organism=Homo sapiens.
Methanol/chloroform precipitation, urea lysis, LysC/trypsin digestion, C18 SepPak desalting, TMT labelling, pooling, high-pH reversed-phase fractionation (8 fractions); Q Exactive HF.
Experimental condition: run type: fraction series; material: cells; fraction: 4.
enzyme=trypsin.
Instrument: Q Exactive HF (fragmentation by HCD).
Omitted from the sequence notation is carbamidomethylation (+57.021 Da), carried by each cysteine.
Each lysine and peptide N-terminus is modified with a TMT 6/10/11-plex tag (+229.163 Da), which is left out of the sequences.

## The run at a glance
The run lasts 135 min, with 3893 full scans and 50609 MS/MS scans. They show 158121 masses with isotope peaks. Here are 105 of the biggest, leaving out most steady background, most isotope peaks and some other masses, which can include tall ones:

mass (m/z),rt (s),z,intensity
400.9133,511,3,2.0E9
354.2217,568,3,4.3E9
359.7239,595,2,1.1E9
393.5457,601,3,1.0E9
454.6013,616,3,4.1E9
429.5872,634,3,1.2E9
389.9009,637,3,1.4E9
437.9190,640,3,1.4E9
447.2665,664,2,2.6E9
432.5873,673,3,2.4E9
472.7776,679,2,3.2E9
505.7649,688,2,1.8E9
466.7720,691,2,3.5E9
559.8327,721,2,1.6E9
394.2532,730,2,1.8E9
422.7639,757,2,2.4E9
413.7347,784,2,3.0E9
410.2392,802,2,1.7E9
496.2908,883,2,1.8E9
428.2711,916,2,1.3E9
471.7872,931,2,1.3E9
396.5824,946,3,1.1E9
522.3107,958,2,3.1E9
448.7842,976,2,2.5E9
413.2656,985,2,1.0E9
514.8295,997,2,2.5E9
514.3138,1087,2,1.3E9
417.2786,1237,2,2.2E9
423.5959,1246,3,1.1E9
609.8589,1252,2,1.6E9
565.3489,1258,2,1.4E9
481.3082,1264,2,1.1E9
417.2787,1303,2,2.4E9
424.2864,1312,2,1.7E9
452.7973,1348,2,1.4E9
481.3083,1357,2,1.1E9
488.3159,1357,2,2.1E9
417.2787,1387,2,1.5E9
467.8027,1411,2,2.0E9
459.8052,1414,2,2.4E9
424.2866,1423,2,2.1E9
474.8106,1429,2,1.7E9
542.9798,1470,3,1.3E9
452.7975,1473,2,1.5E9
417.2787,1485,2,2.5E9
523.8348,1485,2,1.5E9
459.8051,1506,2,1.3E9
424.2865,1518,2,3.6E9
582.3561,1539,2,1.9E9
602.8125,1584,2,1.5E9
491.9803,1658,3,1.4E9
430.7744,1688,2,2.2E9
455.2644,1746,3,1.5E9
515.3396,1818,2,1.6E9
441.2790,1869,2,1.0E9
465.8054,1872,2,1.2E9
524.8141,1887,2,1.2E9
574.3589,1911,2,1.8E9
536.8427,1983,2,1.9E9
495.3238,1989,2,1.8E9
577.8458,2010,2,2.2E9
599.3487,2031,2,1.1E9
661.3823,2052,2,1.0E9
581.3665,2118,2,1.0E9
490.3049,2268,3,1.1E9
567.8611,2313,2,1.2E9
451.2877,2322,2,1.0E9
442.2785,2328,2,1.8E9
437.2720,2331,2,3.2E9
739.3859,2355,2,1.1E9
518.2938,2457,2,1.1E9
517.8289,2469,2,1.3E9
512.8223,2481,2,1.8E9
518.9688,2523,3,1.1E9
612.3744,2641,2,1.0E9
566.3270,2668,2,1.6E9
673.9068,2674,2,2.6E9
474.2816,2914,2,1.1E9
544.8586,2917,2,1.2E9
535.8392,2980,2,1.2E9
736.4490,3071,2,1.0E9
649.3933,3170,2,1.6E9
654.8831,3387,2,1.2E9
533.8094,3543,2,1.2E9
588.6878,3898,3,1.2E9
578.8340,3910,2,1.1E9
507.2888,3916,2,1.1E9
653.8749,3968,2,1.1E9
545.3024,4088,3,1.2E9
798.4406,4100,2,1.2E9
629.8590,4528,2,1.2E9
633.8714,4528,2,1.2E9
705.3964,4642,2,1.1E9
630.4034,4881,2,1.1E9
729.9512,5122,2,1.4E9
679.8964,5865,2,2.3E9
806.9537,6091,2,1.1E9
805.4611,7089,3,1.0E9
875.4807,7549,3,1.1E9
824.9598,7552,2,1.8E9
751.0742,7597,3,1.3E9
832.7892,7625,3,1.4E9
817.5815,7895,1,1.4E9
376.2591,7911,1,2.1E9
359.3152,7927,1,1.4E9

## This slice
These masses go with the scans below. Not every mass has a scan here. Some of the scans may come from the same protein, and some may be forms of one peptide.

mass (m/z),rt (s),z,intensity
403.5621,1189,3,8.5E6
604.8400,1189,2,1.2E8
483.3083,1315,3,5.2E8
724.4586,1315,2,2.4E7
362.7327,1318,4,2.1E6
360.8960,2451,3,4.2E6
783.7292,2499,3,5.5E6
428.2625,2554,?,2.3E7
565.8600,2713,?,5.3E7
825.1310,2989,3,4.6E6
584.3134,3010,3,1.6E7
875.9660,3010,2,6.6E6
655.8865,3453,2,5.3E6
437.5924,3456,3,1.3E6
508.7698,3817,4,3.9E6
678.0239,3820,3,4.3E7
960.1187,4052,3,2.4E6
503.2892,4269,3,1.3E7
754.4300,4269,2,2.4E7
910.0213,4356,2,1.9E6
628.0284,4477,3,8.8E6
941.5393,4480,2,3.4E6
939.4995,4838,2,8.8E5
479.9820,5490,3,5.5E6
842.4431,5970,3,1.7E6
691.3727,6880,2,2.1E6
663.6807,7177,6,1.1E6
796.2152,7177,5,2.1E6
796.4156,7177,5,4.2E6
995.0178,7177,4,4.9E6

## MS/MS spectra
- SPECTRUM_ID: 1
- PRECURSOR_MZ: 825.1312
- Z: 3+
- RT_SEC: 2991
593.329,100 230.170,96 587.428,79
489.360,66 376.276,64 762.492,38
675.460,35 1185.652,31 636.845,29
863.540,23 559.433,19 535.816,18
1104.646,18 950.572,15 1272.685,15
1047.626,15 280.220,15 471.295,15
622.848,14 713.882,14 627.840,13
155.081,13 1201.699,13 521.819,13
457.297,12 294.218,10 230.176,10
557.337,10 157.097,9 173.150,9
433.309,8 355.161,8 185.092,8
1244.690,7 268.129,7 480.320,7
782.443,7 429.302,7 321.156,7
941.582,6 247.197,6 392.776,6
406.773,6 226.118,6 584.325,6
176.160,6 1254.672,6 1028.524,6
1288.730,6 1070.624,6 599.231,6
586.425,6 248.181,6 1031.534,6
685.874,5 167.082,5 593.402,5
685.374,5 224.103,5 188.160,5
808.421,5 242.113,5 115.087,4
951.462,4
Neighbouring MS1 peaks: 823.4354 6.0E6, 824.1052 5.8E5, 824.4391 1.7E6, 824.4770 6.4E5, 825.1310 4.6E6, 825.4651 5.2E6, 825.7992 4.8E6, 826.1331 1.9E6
Annotation: 376.28 -> y1 +K, 489.36 -> y2 +L, 675.46 -> y4 +SV, 762.49 -> y5 +S, 863.54 -> y6 +T, 950.57 -> y7 +S, 1047.63 -> y8 +P, 1104.65 -> y9 +G, 1201.70 -> y10 +P, 1288.73 -> y11 +S, 587.43 -> b1 +K, 294.22 -> b1++, 406.77 -> b3++ +PQ, 941.58 -> b4 +E, 471.30 -> b4++, 1070.62 -> b5 +E, 535.82 -> b5++, 1185.65 -> b6 +D, 593.33 -> b6++, 1272.69 -> b7 +S, 636.85 -> b7++, 685.37 -> b8++ +P, 713.88 -> b9++ +G, 584.33 -> b6-H2O++, 1254.67 -> b7-H2O, 627.84 -> b7-H2O++, 559.43 -> a1, 1244.69 -> a7, 155.08 -> PG internal, 157.10 -> SP-CO internal, 167.08 -> SP-H2O internal, 185.09 -> SP internal, 224.10 -> SPG-H2O internal, 226.12 -> PQ internal, 242.11 -> SPG internal, 355.16 -> PQE internal, 599.23 -> PQEED internal, 230.17 -> whole tag, 685.87 -> b8++ M+1
Putative peptide: KPQEEDSPGPSTSSVLK
ID confidence: very strong

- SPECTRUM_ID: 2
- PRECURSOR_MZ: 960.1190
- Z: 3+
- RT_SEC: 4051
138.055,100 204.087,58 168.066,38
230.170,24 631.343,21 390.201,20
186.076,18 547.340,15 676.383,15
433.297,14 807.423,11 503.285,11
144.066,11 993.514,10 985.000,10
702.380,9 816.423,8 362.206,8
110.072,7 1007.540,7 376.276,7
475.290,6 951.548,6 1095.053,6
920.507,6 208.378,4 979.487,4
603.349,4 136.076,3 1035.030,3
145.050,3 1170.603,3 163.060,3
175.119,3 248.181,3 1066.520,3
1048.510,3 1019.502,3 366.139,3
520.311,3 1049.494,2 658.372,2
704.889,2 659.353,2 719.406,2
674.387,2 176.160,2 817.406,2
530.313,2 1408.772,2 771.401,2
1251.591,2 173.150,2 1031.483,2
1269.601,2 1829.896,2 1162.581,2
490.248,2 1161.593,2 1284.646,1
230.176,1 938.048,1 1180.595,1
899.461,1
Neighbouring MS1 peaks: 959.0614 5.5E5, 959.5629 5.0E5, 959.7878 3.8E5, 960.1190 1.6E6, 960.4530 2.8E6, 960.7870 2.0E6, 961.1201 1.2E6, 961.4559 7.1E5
Annotation: 376.28 -> y1 +K, 433.30 -> y2 +G, 547.34 -> y3 +N, 676.38 -> y4 +E, 807.42 -> y5 +M, 920.51 -> y6 +L, 1007.54 -> y7 +S, 1170.60 -> y8 +Y, 1284.65 -> y9 +N, 390.20 -> b1 +C, 503.29 -> b2 +I, 631.34 -> b3 +Q, 702.38 -> b4 +A, 816.42 -> b5 +N, 979.49 -> b6 +Y, 1066.52 -> b7 +S, 530.31 -> y3-NH3, 658.37 -> y4-H2O, 659.35 -> y4-NH3, 1048.51 -> b7-H2O, 1049.49 -> b7-NH3, 1161.59 -> b8-H2O, 1162.58 -> b8-NH3, 362.21 -> a1, 475.29 -> a2, 603.35 -> a3, 674.39 -> a4, 138.06 -> oxonium HexNAc fragment, 144.07 -> oxonium HexNAc fragment, 168.07 -> oxonium HexNAc-2H2O, 186.08 -> oxonium HexNAc-H2O, 204.09 -> oxonium HexNAc, 366.14 -> oxonium HexHexNAc, 993.51 -> Y0++, 1095.05 -> Y1++, 136.08 -> imm. Y, 230.17 -> whole tag
Putative peptide: CIQAN[+892.3172]YSLMENGK
ID confidence: strong

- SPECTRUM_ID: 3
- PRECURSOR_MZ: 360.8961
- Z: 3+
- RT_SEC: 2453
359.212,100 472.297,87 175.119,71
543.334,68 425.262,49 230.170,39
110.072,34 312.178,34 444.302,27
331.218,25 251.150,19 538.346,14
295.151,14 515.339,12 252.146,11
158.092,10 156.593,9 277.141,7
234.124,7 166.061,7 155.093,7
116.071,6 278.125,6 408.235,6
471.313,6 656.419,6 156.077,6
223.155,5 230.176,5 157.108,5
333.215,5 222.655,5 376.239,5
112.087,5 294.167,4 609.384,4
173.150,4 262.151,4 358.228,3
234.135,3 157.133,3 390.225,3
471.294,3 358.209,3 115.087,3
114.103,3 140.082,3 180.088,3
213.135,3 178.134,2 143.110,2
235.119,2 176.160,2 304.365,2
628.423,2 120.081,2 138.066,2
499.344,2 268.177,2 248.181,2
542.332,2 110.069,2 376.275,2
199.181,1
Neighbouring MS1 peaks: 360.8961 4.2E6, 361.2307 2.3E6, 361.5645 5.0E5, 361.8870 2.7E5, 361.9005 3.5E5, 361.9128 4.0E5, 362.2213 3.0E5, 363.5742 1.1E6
Annotation: 175.12 -> y1 +R, 312.18 -> y2 +H, 156.59 -> y2++, 425.26 -> y3 +L, 213.14 -> y3++, 538.35 -> y4 +I, 609.38 -> y5 +A, 359.21 -> b1 +E, 472.30 -> b2 +I, 543.33 -> b3 +A, 656.42 -> b4 +I, 157.11 -> y1-H2O, 158.09 -> y1-NH3, 294.17 -> y2-H2O, 295.15 -> y2-NH3, 408.24 -> y3-NH3, 331.22 -> a1, 444.30 -> a2, 515.34 -> a3, 628.42 -> a4, 223.16 -> LH-CO internal, 251.15 -> LH internal, 110.07 -> imm. H, 112.09 -> imm. R-NH3, 230.17 -> whole tag
Putative peptide: EIAILHR
ID confidence: weak
Also possible: EIALLHR (weak)

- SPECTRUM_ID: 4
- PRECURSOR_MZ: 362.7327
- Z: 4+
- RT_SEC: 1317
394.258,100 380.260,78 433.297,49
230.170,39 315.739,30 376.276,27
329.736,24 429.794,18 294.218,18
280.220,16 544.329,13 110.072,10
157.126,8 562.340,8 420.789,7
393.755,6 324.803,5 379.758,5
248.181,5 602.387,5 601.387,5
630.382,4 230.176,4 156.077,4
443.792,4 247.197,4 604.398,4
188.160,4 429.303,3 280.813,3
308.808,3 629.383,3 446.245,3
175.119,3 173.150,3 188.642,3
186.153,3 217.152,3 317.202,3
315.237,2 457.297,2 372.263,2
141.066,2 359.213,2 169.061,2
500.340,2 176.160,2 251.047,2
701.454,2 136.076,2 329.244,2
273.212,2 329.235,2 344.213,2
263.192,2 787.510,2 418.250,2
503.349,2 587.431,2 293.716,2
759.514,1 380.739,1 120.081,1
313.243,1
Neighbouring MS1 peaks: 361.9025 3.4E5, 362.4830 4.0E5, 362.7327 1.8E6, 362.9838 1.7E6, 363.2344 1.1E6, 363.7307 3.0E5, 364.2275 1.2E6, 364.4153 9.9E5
Annotation: 376.28 -> y1 +K, 188.64 -> y1++, 433.30 -> y2 +G, 217.15 -> y2++, 562.34 -> y3 +E, 587.43 -> b1 +K, 294.22 -> b1++, 329.74 -> b2++ +A, 787.51 -> b3 +E, 394.26 -> b3++, 443.79 -> b4++ +V, 544.33 -> y3-H2O, 759.51 -> a3, 230.17 -> whole tag
Putative peptide: KAEVEGK
ID confidence: very strong

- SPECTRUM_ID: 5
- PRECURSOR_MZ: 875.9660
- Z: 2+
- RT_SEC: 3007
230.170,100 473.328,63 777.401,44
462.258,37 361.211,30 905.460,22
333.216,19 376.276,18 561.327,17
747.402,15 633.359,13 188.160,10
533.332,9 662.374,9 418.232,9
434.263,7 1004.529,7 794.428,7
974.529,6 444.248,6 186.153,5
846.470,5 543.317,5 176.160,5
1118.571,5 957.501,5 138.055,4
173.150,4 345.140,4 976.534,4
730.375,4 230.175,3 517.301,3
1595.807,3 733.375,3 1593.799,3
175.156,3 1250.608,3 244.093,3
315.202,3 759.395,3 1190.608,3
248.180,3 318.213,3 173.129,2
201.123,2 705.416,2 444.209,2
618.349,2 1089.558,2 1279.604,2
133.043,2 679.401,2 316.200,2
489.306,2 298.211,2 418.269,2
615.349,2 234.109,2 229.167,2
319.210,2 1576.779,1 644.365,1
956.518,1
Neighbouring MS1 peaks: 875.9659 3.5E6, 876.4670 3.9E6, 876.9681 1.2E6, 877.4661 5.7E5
Annotation: 376.28 -> y1 +K, 473.33 -> y2 +P, 633.36 -> y3 +C, 747.40 -> y4 +N, 846.47 -> y5 +V, 974.53 -> y6 +Q, 1089.56 -> y7 +D, 1190.61 -> y8 +T, 361.21 -> b1 +M, 462.26 -> b2 +T, 561.33 -> b3 +V, 662.37 -> b4 +T, 777.40 -> b5 +D, 905.46 -> b6 +Q, 1004.53 -> b7 +V, 1118.57 -> b8 +N, 615.35 -> y3-H2O, 730.38 -> y4-NH3, 957.50 -> y6-NH3, 444.25 -> b2-H2O, 543.32 -> b3-H2O, 644.37 -> b4-H2O, 759.40 -> b5-H2O, 333.22 -> a1, 434.26 -> a2, 533.33 -> a3, 976.53 -> a7, 173.13 -> TV-CO internal, 201.12 -> TV internal, 244.09 -> DQ internal, 345.14 -> TDQ internal, 444.21 -> VTDQ internal, 133.04 -> imm. C(cam), 230.17 -> whole tag
Putative peptide: MTVTDQVNCPK
ID confidence: very strong

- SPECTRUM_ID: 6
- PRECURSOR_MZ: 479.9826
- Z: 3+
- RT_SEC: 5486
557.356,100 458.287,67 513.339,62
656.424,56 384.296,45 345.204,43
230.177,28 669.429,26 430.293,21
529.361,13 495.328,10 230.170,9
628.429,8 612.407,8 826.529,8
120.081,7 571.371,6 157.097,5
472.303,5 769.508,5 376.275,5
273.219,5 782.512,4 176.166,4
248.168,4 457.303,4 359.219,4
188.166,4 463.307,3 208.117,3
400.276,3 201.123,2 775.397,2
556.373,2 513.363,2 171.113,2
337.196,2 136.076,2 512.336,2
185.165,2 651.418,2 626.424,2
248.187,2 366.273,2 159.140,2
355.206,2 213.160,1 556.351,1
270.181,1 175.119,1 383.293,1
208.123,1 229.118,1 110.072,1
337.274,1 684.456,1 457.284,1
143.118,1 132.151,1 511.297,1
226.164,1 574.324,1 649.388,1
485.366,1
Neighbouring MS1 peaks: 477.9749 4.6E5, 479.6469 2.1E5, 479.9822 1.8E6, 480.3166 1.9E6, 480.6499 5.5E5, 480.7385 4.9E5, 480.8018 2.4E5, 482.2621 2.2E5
Annotation: 376.28 -> y1 +K, 669.43 -> y3 +HR, 782.51 -> y4 +L, 359.22 -> b1 +E, 472.30 -> b2 +I, 656.42 -> b4 +AI, 769.51 -> b5 +L, 628.43 -> a4, 110.07 -> imm. H, 230.17 -> whole tag
Putative peptide: EIAILHRK
ID confidence: very weak

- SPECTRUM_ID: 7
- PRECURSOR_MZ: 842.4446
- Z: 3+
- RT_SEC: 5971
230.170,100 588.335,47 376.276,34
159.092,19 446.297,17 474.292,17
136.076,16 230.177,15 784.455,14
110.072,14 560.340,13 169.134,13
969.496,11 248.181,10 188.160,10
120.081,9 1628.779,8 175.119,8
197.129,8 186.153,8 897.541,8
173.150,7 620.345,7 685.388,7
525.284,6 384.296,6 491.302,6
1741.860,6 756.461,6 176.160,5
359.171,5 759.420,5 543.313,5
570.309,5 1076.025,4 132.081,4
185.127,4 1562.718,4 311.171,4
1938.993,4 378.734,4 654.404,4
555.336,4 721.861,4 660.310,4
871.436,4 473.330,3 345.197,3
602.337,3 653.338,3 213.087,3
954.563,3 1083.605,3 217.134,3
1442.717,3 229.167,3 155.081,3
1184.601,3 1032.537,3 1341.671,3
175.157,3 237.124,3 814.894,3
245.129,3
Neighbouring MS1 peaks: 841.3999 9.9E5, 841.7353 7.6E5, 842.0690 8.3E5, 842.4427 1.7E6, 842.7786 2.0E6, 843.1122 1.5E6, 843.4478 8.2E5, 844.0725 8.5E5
Annotation: 376.28 -> y1 +K, 491.30 -> y2 +D, 620.35 -> y3 +E, 525.28 -> y6++ +CIR, 1341.67 -> y8 +YE, 1442.72 -> y9 +T, 721.86 -> y9++, 1628.78 -> y11 +GE, 814.89 -> y11++, 1741.86 -> y12 +L, 871.44 -> y12++, 969.50 -> y14++ +PV, 474.29 -> b2 +PF, 588.34 -> b3 +N, 685.39 -> b4 +P, 784.46 -> b5 +V, 897.54 -> b6 +L, 954.56 -> b7 +G, 1083.61 -> b8 +E, 602.34 -> y3-H2O, 759.42 -> y4-NH3, 1032.54 -> y6-NH3, 446.30 -> a2, 560.34 -> a3, 756.46 -> a5, 169.13 -> PV-CO internal, 197.13 -> PV internal, 311.17 -> NPV internal, 359.17 -> FNP internal, 120.08 -> imm. F, 136.08 -> imm. Y, 230.17 -> whole tag
Putative peptide: PFNPVLGETYECIREDK
ID confidence: very strong

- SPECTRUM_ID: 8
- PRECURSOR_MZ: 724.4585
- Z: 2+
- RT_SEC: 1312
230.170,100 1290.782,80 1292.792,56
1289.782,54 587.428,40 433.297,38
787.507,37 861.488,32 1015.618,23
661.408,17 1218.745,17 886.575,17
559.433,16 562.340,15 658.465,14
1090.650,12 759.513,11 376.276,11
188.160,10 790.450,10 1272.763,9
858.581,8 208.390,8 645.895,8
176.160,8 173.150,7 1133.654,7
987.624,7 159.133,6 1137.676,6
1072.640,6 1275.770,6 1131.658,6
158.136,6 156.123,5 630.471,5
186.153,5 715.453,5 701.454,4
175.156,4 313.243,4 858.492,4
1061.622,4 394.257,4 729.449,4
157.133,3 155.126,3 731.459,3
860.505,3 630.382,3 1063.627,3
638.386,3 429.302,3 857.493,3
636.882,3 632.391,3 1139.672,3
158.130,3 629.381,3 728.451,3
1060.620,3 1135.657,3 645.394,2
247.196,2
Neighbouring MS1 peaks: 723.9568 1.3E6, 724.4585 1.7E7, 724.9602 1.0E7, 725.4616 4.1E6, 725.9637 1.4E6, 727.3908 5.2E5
Same neutral mass as scan 4, in a different charge state and at about the same time. Recurring here: that scan's b1, b3, y1, y2 and y3.
Annotation: 376.28 -> y1 +K, 433.30 -> y2 +G, 562.34 -> y3 +E, 661.41 -> y4 +V, 790.45 -> y5 +E, 861.49 -> y6 +A, 587.43 -> b1 +K, 658.47 -> b2 +A, 787.51 -> b3 +E, 886.58 -> b4 +V, 1015.62 -> b5 +E, 1072.64 -> b6 +G, 559.43 -> a1, 630.47 -> a2, 759.51 -> a3, 858.58 -> a4, 987.62 -> a5, 715.45 -> precursor-H2O++, 230.17 -> whole tag
Putative peptide: KAEVEGK
ID confidence: very strong

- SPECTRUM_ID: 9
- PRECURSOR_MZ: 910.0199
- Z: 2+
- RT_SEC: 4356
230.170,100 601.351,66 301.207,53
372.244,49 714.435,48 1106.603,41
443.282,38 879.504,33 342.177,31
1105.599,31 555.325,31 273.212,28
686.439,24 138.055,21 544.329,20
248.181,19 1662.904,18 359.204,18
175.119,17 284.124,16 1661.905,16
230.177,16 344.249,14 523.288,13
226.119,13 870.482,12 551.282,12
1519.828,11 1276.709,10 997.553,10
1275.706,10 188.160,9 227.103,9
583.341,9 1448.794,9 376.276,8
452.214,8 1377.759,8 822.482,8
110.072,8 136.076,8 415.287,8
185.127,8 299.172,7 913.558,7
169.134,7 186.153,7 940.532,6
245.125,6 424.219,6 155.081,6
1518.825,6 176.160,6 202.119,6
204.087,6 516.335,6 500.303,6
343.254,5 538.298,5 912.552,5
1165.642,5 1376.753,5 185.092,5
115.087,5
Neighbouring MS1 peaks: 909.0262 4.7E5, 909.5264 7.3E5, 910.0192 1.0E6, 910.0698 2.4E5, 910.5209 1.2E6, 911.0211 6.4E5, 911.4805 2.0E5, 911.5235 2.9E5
Annotation: 175.12 -> y1 +R, 359.20 -> y3 +PS, 555.33 -> y5 +PV, 822.48 -> y8 +PAV, 879.50 -> y9 +G, 1105.60 -> y11 +PE, 1275.71 -> y13 +GL, 1376.75 -> y14 +T, 1518.83 -> y16 +AA, 301.21 -> b1 +A, 372.24 -> b2 +A, 443.28 -> b3 +A, 544.33 -> b4 +T, 601.35 -> b5 +G, 714.44 -> b6 +L, 940.53 -> b8 +PE, 997.55 -> b9 +G, 1165.64 -> b11 +PA, 245.13 -> y2-NH3, 342.18 -> y3-NH3, 538.30 -> y5-NH3, 583.34 -> b5-H2O, 273.21 -> a1, 344.25 -> a2, 415.29 -> a3, 516.34 -> a4, 686.44 -> a6, 155.08 -> GP internal, 185.09 -> PS internal, 226.12 -> GPA internal, 227.10 -> PE internal, 284.12 -> PEG internal, 452.21 -> PEGPA internal, 551.28 -> PEGPAV internal, 230.17 -> whole tag, 1106.60 -> y11 M+1, 1276.71 -> y13 M+1, 1377.76 -> y14 M+1, 1519.83 -> y16 M+1
Putative peptide: AAATGLPEGPAVPVPSR
ID confidence: very strong

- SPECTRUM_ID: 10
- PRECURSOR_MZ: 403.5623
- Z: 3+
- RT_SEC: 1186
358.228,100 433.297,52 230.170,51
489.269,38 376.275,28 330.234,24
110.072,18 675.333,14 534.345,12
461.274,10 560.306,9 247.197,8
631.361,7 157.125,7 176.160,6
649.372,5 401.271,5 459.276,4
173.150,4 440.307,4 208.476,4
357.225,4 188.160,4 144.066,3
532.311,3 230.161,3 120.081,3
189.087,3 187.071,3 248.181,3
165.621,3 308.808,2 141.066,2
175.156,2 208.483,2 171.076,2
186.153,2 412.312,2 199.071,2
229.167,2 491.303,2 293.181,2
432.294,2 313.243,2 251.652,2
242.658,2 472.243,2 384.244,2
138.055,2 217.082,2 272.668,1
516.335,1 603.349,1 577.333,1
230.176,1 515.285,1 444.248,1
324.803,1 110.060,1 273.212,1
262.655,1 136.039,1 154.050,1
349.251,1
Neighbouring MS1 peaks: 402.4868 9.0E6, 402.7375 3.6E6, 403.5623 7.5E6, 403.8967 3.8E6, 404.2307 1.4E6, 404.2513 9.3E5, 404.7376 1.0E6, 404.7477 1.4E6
Annotation: 376.28 -> y1 +K, 433.30 -> y2 +G, 534.35 -> y3 +T, 649.37 -> y4 +D, 358.23 -> b1 +Q, 489.27 -> b2 +M, 560.31 -> b3 +A, 675.33 -> b4 +D, 516.34 -> y3-H2O, 631.36 -> y4-H2O, 472.24 -> b2-NH3, 330.23 -> a1, 461.27 -> a2, 532.31 -> a3, 187.07 -> AD internal, 189.09 -> DT-CO internal, 199.07 -> DT-H2O internal, 217.08 -> DT internal, 230.17 -> whole tag
Putative peptide: QMADTGK
ID confidence: very strong

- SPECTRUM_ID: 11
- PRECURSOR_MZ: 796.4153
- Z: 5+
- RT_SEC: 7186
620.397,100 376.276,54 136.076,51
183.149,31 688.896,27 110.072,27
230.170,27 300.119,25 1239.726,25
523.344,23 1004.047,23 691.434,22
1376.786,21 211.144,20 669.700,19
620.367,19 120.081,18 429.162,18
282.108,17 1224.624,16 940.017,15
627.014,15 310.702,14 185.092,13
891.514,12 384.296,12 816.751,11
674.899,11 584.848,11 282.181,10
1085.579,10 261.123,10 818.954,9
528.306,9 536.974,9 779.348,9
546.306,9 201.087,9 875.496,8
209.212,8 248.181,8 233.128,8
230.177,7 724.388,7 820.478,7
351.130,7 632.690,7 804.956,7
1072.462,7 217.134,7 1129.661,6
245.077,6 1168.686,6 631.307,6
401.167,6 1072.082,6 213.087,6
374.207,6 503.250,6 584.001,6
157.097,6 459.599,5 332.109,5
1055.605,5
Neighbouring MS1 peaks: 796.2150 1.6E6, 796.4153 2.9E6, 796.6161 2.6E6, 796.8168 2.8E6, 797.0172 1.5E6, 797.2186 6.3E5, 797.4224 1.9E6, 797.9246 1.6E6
Annotation: 376.28 -> y1 +K, 523.34 -> y2 +F, 620.40 -> y3 +P, 310.70 -> y3++, 691.43 -> y4 +A, 820.48 -> y5 +E, 891.51 -> y6 +A, 1055.61 -> b7, 528.31 -> b7++, 1168.69 -> b8 +L, 584.85 -> b8++, 1239.73 -> b9 +A, 620.37 -> b9++, 1376.79 -> b10 +H, 688.90 -> b10++, 459.60 -> b10+++, 818.95 -> b12++ +PY, 546.31 -> b12+++, 875.50 -> b13++ +L, 584.00 -> b13+++, 940.02 -> b14++ +E, 627.01 -> b14+++, 1004.05 -> b15++ +Q, 669.70 -> b15+++, 1085.58 -> b16++ +Y, 1224.62 -> b18++ +YD, 816.75 -> b18+++, 157.10 -> PS-CO internal, 183.15 -> PI-CO internal, 185.09 -> PS internal, 201.09 -> AE internal, 211.14 -> PI internal, 213.09 -> DP internal, 233.13 -> PY-CO internal, 245.08 -> DE internal, 261.12 -> PY internal, 282.11 -> DPS-H2O internal, 282.18 -> PIA internal, 300.12 -> DPS internal, 332.11 -> SDE internal, 374.21 -> PYL internal, 429.16 -> PSDE internal, 503.25 -> PYLE internal, 631.31 -> PYLEQ internal, 110.07 -> imm. H, 120.08 -> imm. F, 136.08 -> imm. Y, 230.17 -> whole tag
Putative peptide: RIEVEQALAHPYLEQYYDPSDEPIAEAPFK selected as M+1
ID confidence: very strong

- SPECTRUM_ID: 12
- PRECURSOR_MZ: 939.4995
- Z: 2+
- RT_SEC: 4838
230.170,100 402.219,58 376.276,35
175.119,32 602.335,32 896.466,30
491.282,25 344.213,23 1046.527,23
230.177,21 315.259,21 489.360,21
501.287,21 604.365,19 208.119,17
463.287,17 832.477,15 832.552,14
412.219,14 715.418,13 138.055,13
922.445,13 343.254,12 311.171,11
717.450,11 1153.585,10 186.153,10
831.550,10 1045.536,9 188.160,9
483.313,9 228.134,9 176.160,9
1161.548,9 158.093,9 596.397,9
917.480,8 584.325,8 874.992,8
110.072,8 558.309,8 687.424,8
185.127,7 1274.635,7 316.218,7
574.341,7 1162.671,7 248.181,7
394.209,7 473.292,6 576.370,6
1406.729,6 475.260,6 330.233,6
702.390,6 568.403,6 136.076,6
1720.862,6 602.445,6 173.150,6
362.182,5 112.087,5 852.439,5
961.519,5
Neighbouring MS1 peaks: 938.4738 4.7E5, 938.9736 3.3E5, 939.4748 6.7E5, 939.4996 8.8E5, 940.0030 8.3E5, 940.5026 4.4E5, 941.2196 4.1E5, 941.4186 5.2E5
Annotation: 175.12 -> y1 +R, 702.39 -> y7, 917.48 -> y9 +TN, 1046.53 -> y10 +Q[+0.9840], 1161.55 -> y11 +D, 1274.64 -> y12 +L, 344.21 -> b1 +N, 491.28 -> b2 +F, 604.37 -> b3 +I, 717.45 -> b4 +L, 832.48 -> b5 +D, 961.52 -> b6 +Q[+0.9840], 158.09 -> y1-NH3, 1045.54 -> b7-NH3, 316.22 -> a1, 463.29 -> a2, 576.37 -> a3, 112.09 -> imm. R-NH3, 230.17 -> whole tag
Putative peptide: NFILDQ[+0.9840]TNVSAAAQR
ID confidence: very strong

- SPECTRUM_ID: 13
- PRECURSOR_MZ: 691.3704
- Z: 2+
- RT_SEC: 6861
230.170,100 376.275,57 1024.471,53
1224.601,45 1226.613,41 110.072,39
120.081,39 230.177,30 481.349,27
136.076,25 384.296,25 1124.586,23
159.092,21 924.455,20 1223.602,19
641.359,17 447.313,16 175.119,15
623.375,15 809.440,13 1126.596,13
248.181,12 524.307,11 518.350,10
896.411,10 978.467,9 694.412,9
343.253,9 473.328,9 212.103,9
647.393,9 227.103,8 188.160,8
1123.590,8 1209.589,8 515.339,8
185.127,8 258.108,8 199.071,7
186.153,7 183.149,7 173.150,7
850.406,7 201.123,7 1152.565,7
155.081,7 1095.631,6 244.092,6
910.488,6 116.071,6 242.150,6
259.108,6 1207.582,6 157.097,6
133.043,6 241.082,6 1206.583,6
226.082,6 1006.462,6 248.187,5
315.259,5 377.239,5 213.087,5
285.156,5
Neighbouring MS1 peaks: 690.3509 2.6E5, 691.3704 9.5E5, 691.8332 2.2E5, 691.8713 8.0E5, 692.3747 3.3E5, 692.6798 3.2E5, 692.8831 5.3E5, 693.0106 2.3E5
Annotation: none made
Putative peptide: unassigned

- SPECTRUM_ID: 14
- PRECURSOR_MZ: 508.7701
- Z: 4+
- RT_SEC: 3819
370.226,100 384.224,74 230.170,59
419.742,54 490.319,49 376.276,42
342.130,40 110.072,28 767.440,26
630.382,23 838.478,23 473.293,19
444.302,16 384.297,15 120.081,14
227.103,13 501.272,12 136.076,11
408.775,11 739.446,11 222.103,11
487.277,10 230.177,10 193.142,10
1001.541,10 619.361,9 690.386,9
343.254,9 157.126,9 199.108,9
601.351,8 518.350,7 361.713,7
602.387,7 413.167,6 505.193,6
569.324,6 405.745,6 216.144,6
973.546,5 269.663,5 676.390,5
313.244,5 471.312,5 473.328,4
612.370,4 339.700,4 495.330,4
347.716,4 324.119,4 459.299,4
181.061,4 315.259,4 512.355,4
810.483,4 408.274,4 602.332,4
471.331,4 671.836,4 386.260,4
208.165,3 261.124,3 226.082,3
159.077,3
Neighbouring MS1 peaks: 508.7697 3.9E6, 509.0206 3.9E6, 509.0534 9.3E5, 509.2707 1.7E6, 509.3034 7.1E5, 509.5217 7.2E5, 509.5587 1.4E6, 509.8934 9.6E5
Annotation: 376.28 -> y1 +K, 490.32 -> y2 +N, 619.36 -> y3 +E, 343.25 -> b1 +L, 444.30 -> b2 +T, 630.38 -> b3 +W, 767.44 -> b4 +H, 384.22 -> b4++, 838.48 -> b5 +A, 419.74 -> b5++, 1001.54 -> b6 +Y, 501.27 -> b6++, 671.84 -> b9++ +PED, 473.29 -> y2-NH3, 601.35 -> y3-H2O, 602.33 -> y3-NH3, 612.37 -> b3-H2O, 315.26 -> a1, 602.39 -> a3, 739.45 -> a4, 810.48 -> a5, 973.55 -> a6, 199.11 -> PE-CO internal, 227.10 -> PE internal, 261.12 -> YP internal, 324.12 -> PED-H2O internal, 342.13 -> PED internal, 413.17 -> PEDA internal, 505.19 -> YPED internal, 110.07 -> imm. H, 136.08 -> imm. Y, 230.17 -> whole tag
Putative peptide: LTWHAYPEDAENK
ID confidence: very strong

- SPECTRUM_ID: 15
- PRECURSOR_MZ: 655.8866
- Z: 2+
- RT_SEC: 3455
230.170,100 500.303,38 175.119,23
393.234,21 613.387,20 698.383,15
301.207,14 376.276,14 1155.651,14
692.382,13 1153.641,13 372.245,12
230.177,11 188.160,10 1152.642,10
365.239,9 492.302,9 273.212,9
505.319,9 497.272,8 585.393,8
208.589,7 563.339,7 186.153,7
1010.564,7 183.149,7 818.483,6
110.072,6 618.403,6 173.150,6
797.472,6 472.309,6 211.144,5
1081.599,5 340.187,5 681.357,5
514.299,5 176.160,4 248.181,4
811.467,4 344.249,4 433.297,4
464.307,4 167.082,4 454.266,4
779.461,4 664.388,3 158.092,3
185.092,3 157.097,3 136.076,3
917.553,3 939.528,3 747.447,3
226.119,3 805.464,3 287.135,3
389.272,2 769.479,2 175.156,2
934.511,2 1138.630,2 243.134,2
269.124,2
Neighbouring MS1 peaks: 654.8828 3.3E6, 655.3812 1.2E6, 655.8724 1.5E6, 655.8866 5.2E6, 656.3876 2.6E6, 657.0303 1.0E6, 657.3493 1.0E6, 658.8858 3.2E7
Annotation: 175.12 -> y1 +R, 514.30 -> y4 +PLE, 698.38 -> y6 +PS, 811.47 -> y7 +I, 939.53 -> y8 +Q, 1010.56 -> y9 +A, 301.21 -> b1 +A, 372.25 -> b2 +A, 500.30 -> b3 +Q, 613.39 -> b4 +I, 797.47 -> b6 +PS, 158.09 -> y1-NH3, 287.14 -> y2-NH3, 497.27 -> y4-NH3, 681.36 -> y6-NH3, 779.46 -> b6-H2O, 273.21 -> a1, 344.25 -> a2, 472.31 -> a3, 585.39 -> a4, 769.48 -> a6, 340.19 -> PLE internal, 230.17 -> whole tag
Putative peptide: AAQIPSPLER
ID confidence: very strong

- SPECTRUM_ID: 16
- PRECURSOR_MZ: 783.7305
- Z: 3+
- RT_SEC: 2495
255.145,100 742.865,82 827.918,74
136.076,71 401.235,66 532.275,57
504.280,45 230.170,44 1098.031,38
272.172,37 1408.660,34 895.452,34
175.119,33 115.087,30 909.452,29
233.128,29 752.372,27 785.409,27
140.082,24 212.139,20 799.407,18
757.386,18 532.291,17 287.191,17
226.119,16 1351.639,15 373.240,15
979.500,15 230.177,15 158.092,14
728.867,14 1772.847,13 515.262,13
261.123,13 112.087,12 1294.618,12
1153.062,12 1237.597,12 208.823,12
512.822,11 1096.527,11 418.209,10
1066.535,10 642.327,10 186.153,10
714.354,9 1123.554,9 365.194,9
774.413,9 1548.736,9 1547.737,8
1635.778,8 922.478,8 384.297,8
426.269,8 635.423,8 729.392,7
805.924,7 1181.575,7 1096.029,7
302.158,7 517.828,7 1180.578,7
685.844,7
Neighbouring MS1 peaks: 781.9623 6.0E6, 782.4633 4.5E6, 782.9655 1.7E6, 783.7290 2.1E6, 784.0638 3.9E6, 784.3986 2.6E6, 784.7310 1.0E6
Annotation: 175.12 -> y1 +R, 272.17 -> y2 +P, 532.29 -> y4 +PY, 752.37 -> y6 +GY, 922.48 -> y8 +GI, 979.50 -> y9 +G, 1066.54 -> y10 +S, 1123.55 -> y11 +G, 1180.58 -> y12 +G, 1237.60 -> y13 +G, 1294.62 -> y14 +G, 1351.64 -> y15 +G, 1408.66 -> y16 +G, 287.19 -> b1 +G, 401.24 -> b2 +N, 532.28 -> b3 +M, 757.39 -> b5 +PQ, 642.33 -> b12++, 685.84 -> b13++ +S, 714.35 -> b14++ +G, 742.87 -> b15++ +G, 799.41 -> b16++ +I, 827.92 -> b17++ +G, 909.45 -> b18++ +Y, 158.09 -> y1-NH3, 255.15 -> y2-NH3, 418.21 -> y3-NH3, 515.26 -> y4-NH3, 373.24 -> a2, 504.28 -> a3, 729.39 -> a5, 226.12 -> PQ internal, 233.13 -> YP-CO internal, 261.12 -> YP internal, 112.09 -> imm. R-NH3, 136.08 -> imm. Y, 230.17 -> whole tag, 1181.58 -> y12 M+1
Putative peptide: GNMPQR[+28.0313]GGGGGGSGGIGYPYPR
ID confidence: strong

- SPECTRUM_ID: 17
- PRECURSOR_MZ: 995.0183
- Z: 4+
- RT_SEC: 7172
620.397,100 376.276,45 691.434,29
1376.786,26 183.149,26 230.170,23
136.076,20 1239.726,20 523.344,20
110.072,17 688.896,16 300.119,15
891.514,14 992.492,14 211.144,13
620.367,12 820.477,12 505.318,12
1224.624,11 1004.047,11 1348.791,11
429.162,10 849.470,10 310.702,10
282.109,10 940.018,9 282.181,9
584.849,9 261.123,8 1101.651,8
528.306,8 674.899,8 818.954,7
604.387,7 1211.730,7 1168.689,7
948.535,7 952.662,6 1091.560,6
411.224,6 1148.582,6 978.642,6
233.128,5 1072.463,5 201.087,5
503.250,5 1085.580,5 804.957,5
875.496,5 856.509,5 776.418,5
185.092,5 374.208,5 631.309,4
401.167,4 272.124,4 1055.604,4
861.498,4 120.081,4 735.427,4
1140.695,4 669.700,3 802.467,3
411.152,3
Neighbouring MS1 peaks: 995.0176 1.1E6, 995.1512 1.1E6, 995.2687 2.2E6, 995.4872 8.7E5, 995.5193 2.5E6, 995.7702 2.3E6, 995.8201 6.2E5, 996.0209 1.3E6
Annotation: 376.28 -> y1 +K, 523.34 -> y2 +F, 620.40 -> y3 +P, 310.70 -> y3++, 691.43 -> y4 +A, 820.48 -> y5 +E, 891.51 -> y6 +A, 1101.65 -> y8 +PI, 856.51 -> b5, 1055.60 -> b7 +QA, 528.31 -> b7++, 1168.69 -> b8 +L, 584.85 -> b8++, 1239.73 -> b9 +A, 620.37 -> b9++, 1376.79 -> b10 +H, 688.90 -> b10++, 818.95 -> b12++ +PY, 875.50 -> b13++ +L, 940.02 -> b14++ +E, 1004.05 -> b15++ +Q, 669.70 -> b15+++, 1085.58 -> b16++ +Y, 1224.62 -> b18++ +YD, 802.47 -> y5-H2O, 1140.70 -> a8, 1211.73 -> a9, 1348.79 -> a10, 183.15 -> PI-CO internal, 185.09 -> PS internal, 201.09 -> AE internal, 211.14 -> PI internal, 233.13 -> PY-CO internal, 261.12 -> PY internal, 272.12 -> AEA internal, 282.11 -> DPS-H2O internal, 282.18 -> PIA internal, 300.12 -> DPS internal, 374.21 -> PYL internal, 411.22 -> EPIA internal, 429.16 -> PSDE internal, 503.25 -> PYLE internal, 631.31 -> PYLEQ internal, 110.07 -> imm. H, 120.08 -> imm. F, 136.08 -> imm. Y, 230.17 -> whole tag
Putative peptide: RIEVEQALAHPYLEQYYDPSDEPIAEAPFK
ID confidence: very strong
Apparently also in the isolation window: IMQSSSEVGYDAM[+15.9949]AGDFVNMVEK [z=3] - 505.32 -> y2, 604.39 -> y3, 735.43 -> y4, 776.42 -> b5, 849.47 -> y5, 948.54 -> y6, 992.49 -> b7, 1091.56 -> b8, 1148.58 -> b9

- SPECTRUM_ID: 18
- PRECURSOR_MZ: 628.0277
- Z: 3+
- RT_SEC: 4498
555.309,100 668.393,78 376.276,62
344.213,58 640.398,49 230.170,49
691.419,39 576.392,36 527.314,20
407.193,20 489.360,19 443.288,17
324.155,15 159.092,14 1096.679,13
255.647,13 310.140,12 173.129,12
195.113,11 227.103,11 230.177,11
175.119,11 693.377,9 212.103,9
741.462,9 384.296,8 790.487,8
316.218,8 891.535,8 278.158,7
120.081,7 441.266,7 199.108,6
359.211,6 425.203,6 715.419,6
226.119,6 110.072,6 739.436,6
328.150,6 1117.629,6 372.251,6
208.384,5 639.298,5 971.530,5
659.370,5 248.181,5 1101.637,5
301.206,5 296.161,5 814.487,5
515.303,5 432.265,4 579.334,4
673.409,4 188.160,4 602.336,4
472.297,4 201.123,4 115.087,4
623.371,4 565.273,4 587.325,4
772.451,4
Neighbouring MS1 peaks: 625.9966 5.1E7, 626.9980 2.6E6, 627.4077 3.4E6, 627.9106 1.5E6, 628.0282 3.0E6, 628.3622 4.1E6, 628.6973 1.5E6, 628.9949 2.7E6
Annotation: 376.28 -> y1 +K, 489.36 -> y2 +L, 576.39 -> y3 +S, 691.42 -> y4 +D, 790.49 -> y5 +V, 891.54 -> y6 +T, 1117.63 -> y8 +PE, 344.21 -> b1 +N, 441.27 -> b2 +P, 555.31 -> b3 +N, 668.39 -> b4 +L, 673.41 -> y4-H2O, 316.22 -> a1, 527.31 -> a3, 640.40 -> a4, 173.13 -> TV-CO internal, 195.11 -> PP internal, 199.11 -> PE-CO internal, 201.12 -> TV internal, 212.10 -> PN internal, 227.10 -> PE internal, 310.14 -> PET-H2O internal, 324.16 -> PPE internal, 328.15 -> PET internal, 425.20 -> PPET internal, 639.30 -> PPETVD internal, 230.17 -> whole tag
Putative peptide: NPNLPPETVDSLK
ID confidence: very strong

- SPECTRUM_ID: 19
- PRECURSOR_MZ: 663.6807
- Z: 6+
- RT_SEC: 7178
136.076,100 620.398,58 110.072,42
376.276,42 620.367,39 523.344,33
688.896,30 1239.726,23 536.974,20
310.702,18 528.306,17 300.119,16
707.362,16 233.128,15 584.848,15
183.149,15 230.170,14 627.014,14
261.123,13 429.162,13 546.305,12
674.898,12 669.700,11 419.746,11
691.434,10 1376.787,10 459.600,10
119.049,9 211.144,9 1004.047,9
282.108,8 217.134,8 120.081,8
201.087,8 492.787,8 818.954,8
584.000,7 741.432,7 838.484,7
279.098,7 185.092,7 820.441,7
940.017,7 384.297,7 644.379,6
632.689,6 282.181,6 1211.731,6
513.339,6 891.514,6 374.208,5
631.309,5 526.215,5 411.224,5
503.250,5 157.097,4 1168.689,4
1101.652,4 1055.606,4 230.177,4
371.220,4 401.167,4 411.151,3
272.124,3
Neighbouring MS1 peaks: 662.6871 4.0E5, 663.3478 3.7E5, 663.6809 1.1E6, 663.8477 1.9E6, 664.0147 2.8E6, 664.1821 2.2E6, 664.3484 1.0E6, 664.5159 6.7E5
The same neutral mass as scan 17, at another charge and at about the same time. The peaks in common include scan 17's b15+++, y1, y2, y3, y3++, y4, y6 and y8.
Annotation: 376.28 -> y1 +K, 523.34 -> y2 +F, 620.40 -> y3 +P, 310.70 -> y3++, 691.43 -> y4 +A, 891.51 -> y6 +AE, 1101.65 -> y8 +PI, 492.79 -> b6++, 1055.61 -> b7 +A, 528.31 -> b7++, 1168.69 -> b8 +L, 584.85 -> b8++, 1239.73 -> b9 +A, 620.37 -> b9++, 1376.79 -> b10 +H, 688.90 -> b10++, 459.60 -> b10+++, 818.95 -> b12++ +PY, 546.31 -> b12+++, 584.00 -> b13+++ +L, 940.02 -> b14++ +E, 627.01 -> b14+++, 1004.05 -> b15++ +Q, 669.70 -> b15+++, 1211.73 -> a9, 157.10 -> PS-CO internal, 183.15 -> PI-CO internal, 185.09 -> PS internal, 201.09 -> AE internal, 211.14 -> PI internal, 233.13 -> PY-CO internal, 261.12 -> PY internal, 272.12 -> AEA internal, 279.10 -> YD internal, 282.11 -> DPS-H2O internal, 282.18 -> PIA internal, 300.12 -> DPS internal, 374.21 -> PYL internal, 411.22 -> EPIA internal, 429.16 -> PSDE internal, 503.25 -> PYLE internal, 526.22 -> PSDEP internal, 631.31 -> PYLEQ internal, 110.07 -> imm. H, 120.08 -> imm. F, 136.08 -> imm. Y, 230.17 -> whole tag
Putative peptide: RIEVEQALAHPYLEQYYDPSDEPIAEAPFK
ID confidence: very strong

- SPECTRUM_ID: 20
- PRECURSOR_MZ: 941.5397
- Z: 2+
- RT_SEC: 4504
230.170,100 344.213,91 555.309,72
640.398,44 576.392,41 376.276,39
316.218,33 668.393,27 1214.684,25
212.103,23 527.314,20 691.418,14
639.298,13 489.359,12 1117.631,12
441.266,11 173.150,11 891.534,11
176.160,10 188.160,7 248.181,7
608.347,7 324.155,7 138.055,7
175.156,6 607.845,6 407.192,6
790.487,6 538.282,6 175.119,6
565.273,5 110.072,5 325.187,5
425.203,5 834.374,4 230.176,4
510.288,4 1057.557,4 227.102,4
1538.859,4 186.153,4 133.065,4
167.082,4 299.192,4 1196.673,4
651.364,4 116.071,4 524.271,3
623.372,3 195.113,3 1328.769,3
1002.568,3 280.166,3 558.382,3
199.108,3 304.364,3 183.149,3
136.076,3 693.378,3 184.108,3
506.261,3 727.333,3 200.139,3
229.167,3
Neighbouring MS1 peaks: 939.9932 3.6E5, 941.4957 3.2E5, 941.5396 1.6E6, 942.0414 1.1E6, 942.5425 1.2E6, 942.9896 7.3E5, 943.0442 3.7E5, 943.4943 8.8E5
Same neutral mass as scan 18, at another charge and at about the same time. Shared peaks include that scan's b4, y1, y2, y3, y4, y5, y6 and y8.
Annotation: 376.28 -> y1 +K, 489.36 -> y2 +L, 576.39 -> y3 +S, 691.42 -> y4 +D, 790.49 -> y5 +V, 891.53 -> y6 +T, 1117.63 -> y8 +PE, 1214.68 -> y9 +P, 607.85 -> y9++, 1538.86 -> y12 +PNL, 344.21 -> b1 +N, 441.27 -> b2 +P, 555.31 -> b3 +N, 668.39 -> b4 +L, 558.38 -> y3-H2O, 1002.57 -> y7-H2O, 1196.67 -> y9-H2O, 538.28 -> b3-NH3, 651.36 -> b4-NH3, 316.22 -> a1, 527.31 -> a3, 640.40 -> a4, 184.11 -> PN-CO internal, 195.11 -> PP internal, 199.11 -> PE-CO internal, 212.10 -> PN internal, 227.10 -> PE internal, 324.16 -> PPE internal, 325.19 -> PNL internal, 425.20 -> PPET internal, 524.27 -> PPETV internal, 639.30 -> PPETVD internal, 230.17 -> whole tag, 608.35 -> y9++ M+1
Putative peptide: NPNLPPETVDSLK
ID confidence: very strong

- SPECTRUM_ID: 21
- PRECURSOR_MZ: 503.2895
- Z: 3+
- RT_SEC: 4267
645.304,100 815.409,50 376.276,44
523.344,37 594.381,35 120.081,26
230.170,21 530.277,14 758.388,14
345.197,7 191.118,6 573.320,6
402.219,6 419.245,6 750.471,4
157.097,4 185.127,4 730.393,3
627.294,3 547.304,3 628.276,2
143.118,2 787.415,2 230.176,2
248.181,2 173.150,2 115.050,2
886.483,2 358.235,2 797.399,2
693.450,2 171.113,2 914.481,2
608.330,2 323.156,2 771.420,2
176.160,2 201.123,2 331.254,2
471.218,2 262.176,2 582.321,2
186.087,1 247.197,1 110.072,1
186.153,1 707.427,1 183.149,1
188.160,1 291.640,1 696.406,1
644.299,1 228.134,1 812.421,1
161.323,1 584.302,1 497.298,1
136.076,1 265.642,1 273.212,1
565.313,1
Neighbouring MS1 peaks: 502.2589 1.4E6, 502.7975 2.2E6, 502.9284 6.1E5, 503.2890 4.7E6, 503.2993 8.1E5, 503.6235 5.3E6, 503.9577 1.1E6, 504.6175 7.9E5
Annotation: 376.28 -> y1 +K, 523.34 -> y2 +F, 262.18 -> y2++, 594.38 -> y3 +A, 693.45 -> y4 +V, 750.47 -> y5 +G, 345.20 -> b1 +N[+0.9840], 402.22 -> b2 +G, 530.28 -> b3 +Q, 645.30 -> b4 +D, 758.39 -> b5 +L, 815.41 -> b6 +G, 914.48 -> b7 +V, 627.29 -> b4-H2O, 628.28 -> b4-NH3, 797.40 -> b6-H2O, 730.39 -> a5, 787.42 -> a6, 886.48 -> a7, 143.12 -> LG-CO internal, 157.10 -> GV internal, 171.11 -> LG internal, 186.09 -> GQ internal, 228.13 -> GVA internal, 120.08 -> imm. F, 230.17 -> whole tag
Putative peptide: N[+0.9840]GQDLGVAFK
ID confidence: very strong

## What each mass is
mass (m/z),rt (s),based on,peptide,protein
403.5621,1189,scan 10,QMADTGK,HNRNPU
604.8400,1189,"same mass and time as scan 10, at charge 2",QMADTGK,HNRNPU
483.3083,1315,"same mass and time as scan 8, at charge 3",KAEVEGK,HNRNPU
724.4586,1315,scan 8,KAEVEGK,HNRNPU
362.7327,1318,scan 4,KAEVEGK,HNRNPU
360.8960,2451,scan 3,EIAILHR (I or L uncertain),CCDC93 (or a close relative)
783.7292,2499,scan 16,GNMPQR[+28.0313]GGGGGGSGGIGYPYPR,HNRNPU
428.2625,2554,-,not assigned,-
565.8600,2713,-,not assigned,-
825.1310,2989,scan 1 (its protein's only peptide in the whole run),KPQEEDSPGPSTSSVLK,SELENOS (rests on one peptide)
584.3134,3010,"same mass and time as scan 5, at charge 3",MTVTDQVNCPK,APOD
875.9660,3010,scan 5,MTVTDQVNCPK,APOD
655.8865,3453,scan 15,AAQIPSPLER,OSBPL3
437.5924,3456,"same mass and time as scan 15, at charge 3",AAQIPSPLER,OSBPL3
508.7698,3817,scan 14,LTWHAYPEDAENK,CBX5
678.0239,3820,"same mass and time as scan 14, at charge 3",LTWHAYPEDAENK,CBX5
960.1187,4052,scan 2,CIQAN[+892.3172]YSLMENGK,APOD
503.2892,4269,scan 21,N[+0.9840]GQDLGVAFK,HNRNPU
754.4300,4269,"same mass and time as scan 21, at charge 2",N[+0.9840]GQDLGVAFK,HNRNPU
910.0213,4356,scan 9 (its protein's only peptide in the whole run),AAATGLPEGPAVPVPSR,SLC39A11 (rests on one peptide)
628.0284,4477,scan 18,NPNLPPETVDSLK,APOD
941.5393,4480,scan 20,NPNLPPETVDSLK,APOD
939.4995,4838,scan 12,NFILDQ[+0.9840]TNVSAAAQR,HNRNPU
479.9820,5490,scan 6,EIAILHRK (only a guess),"CCDC93, if the peptide is right"
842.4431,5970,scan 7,PFNPVLGETYECIREDK,OSBPL3 (or a close relative)
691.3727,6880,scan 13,not assigned,-
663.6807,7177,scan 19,RIEVEQALAHPYLEQYYDPSDEPIAEAPFK,MAPK1
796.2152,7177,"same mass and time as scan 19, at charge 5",RIEVEQALAHPYLEQYYDPSDEPIAEAPFK,MAPK1
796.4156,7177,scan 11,RIEVEQALAHPYLEQYYDPSDEPIAEAPFK selected as M+1,MAPK1
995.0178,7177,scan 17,RIEVEQALAHPYLEQYYDPSDEPIAEAPFK,MAPK1

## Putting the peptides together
- Scans 2, 5, 18 and 20: 3 peptides of Apolipoprotein D (APOD, P05090). These scans cover residues 61-73, 152-164 and 177-187 of its 189 residues.
- Scans 4, 8, 10, 12, 16 and 21: 5 peptides of Heterogeneous nuclear ribonucleoprotein U (HNRNPU, Q00839). These scans cover residues 424-433, 545-551, 576-590, 620-626 and 734-755 of its 825 residues.
- Scans 7 and 15: 2 peptides of Oxysterol-binding protein-related protein 3 (OSBPL3, Q9H4L5). These scans cover residues 572-581 and 604-620 of its 887 residues. 1 of the peptides could also come from a close relative.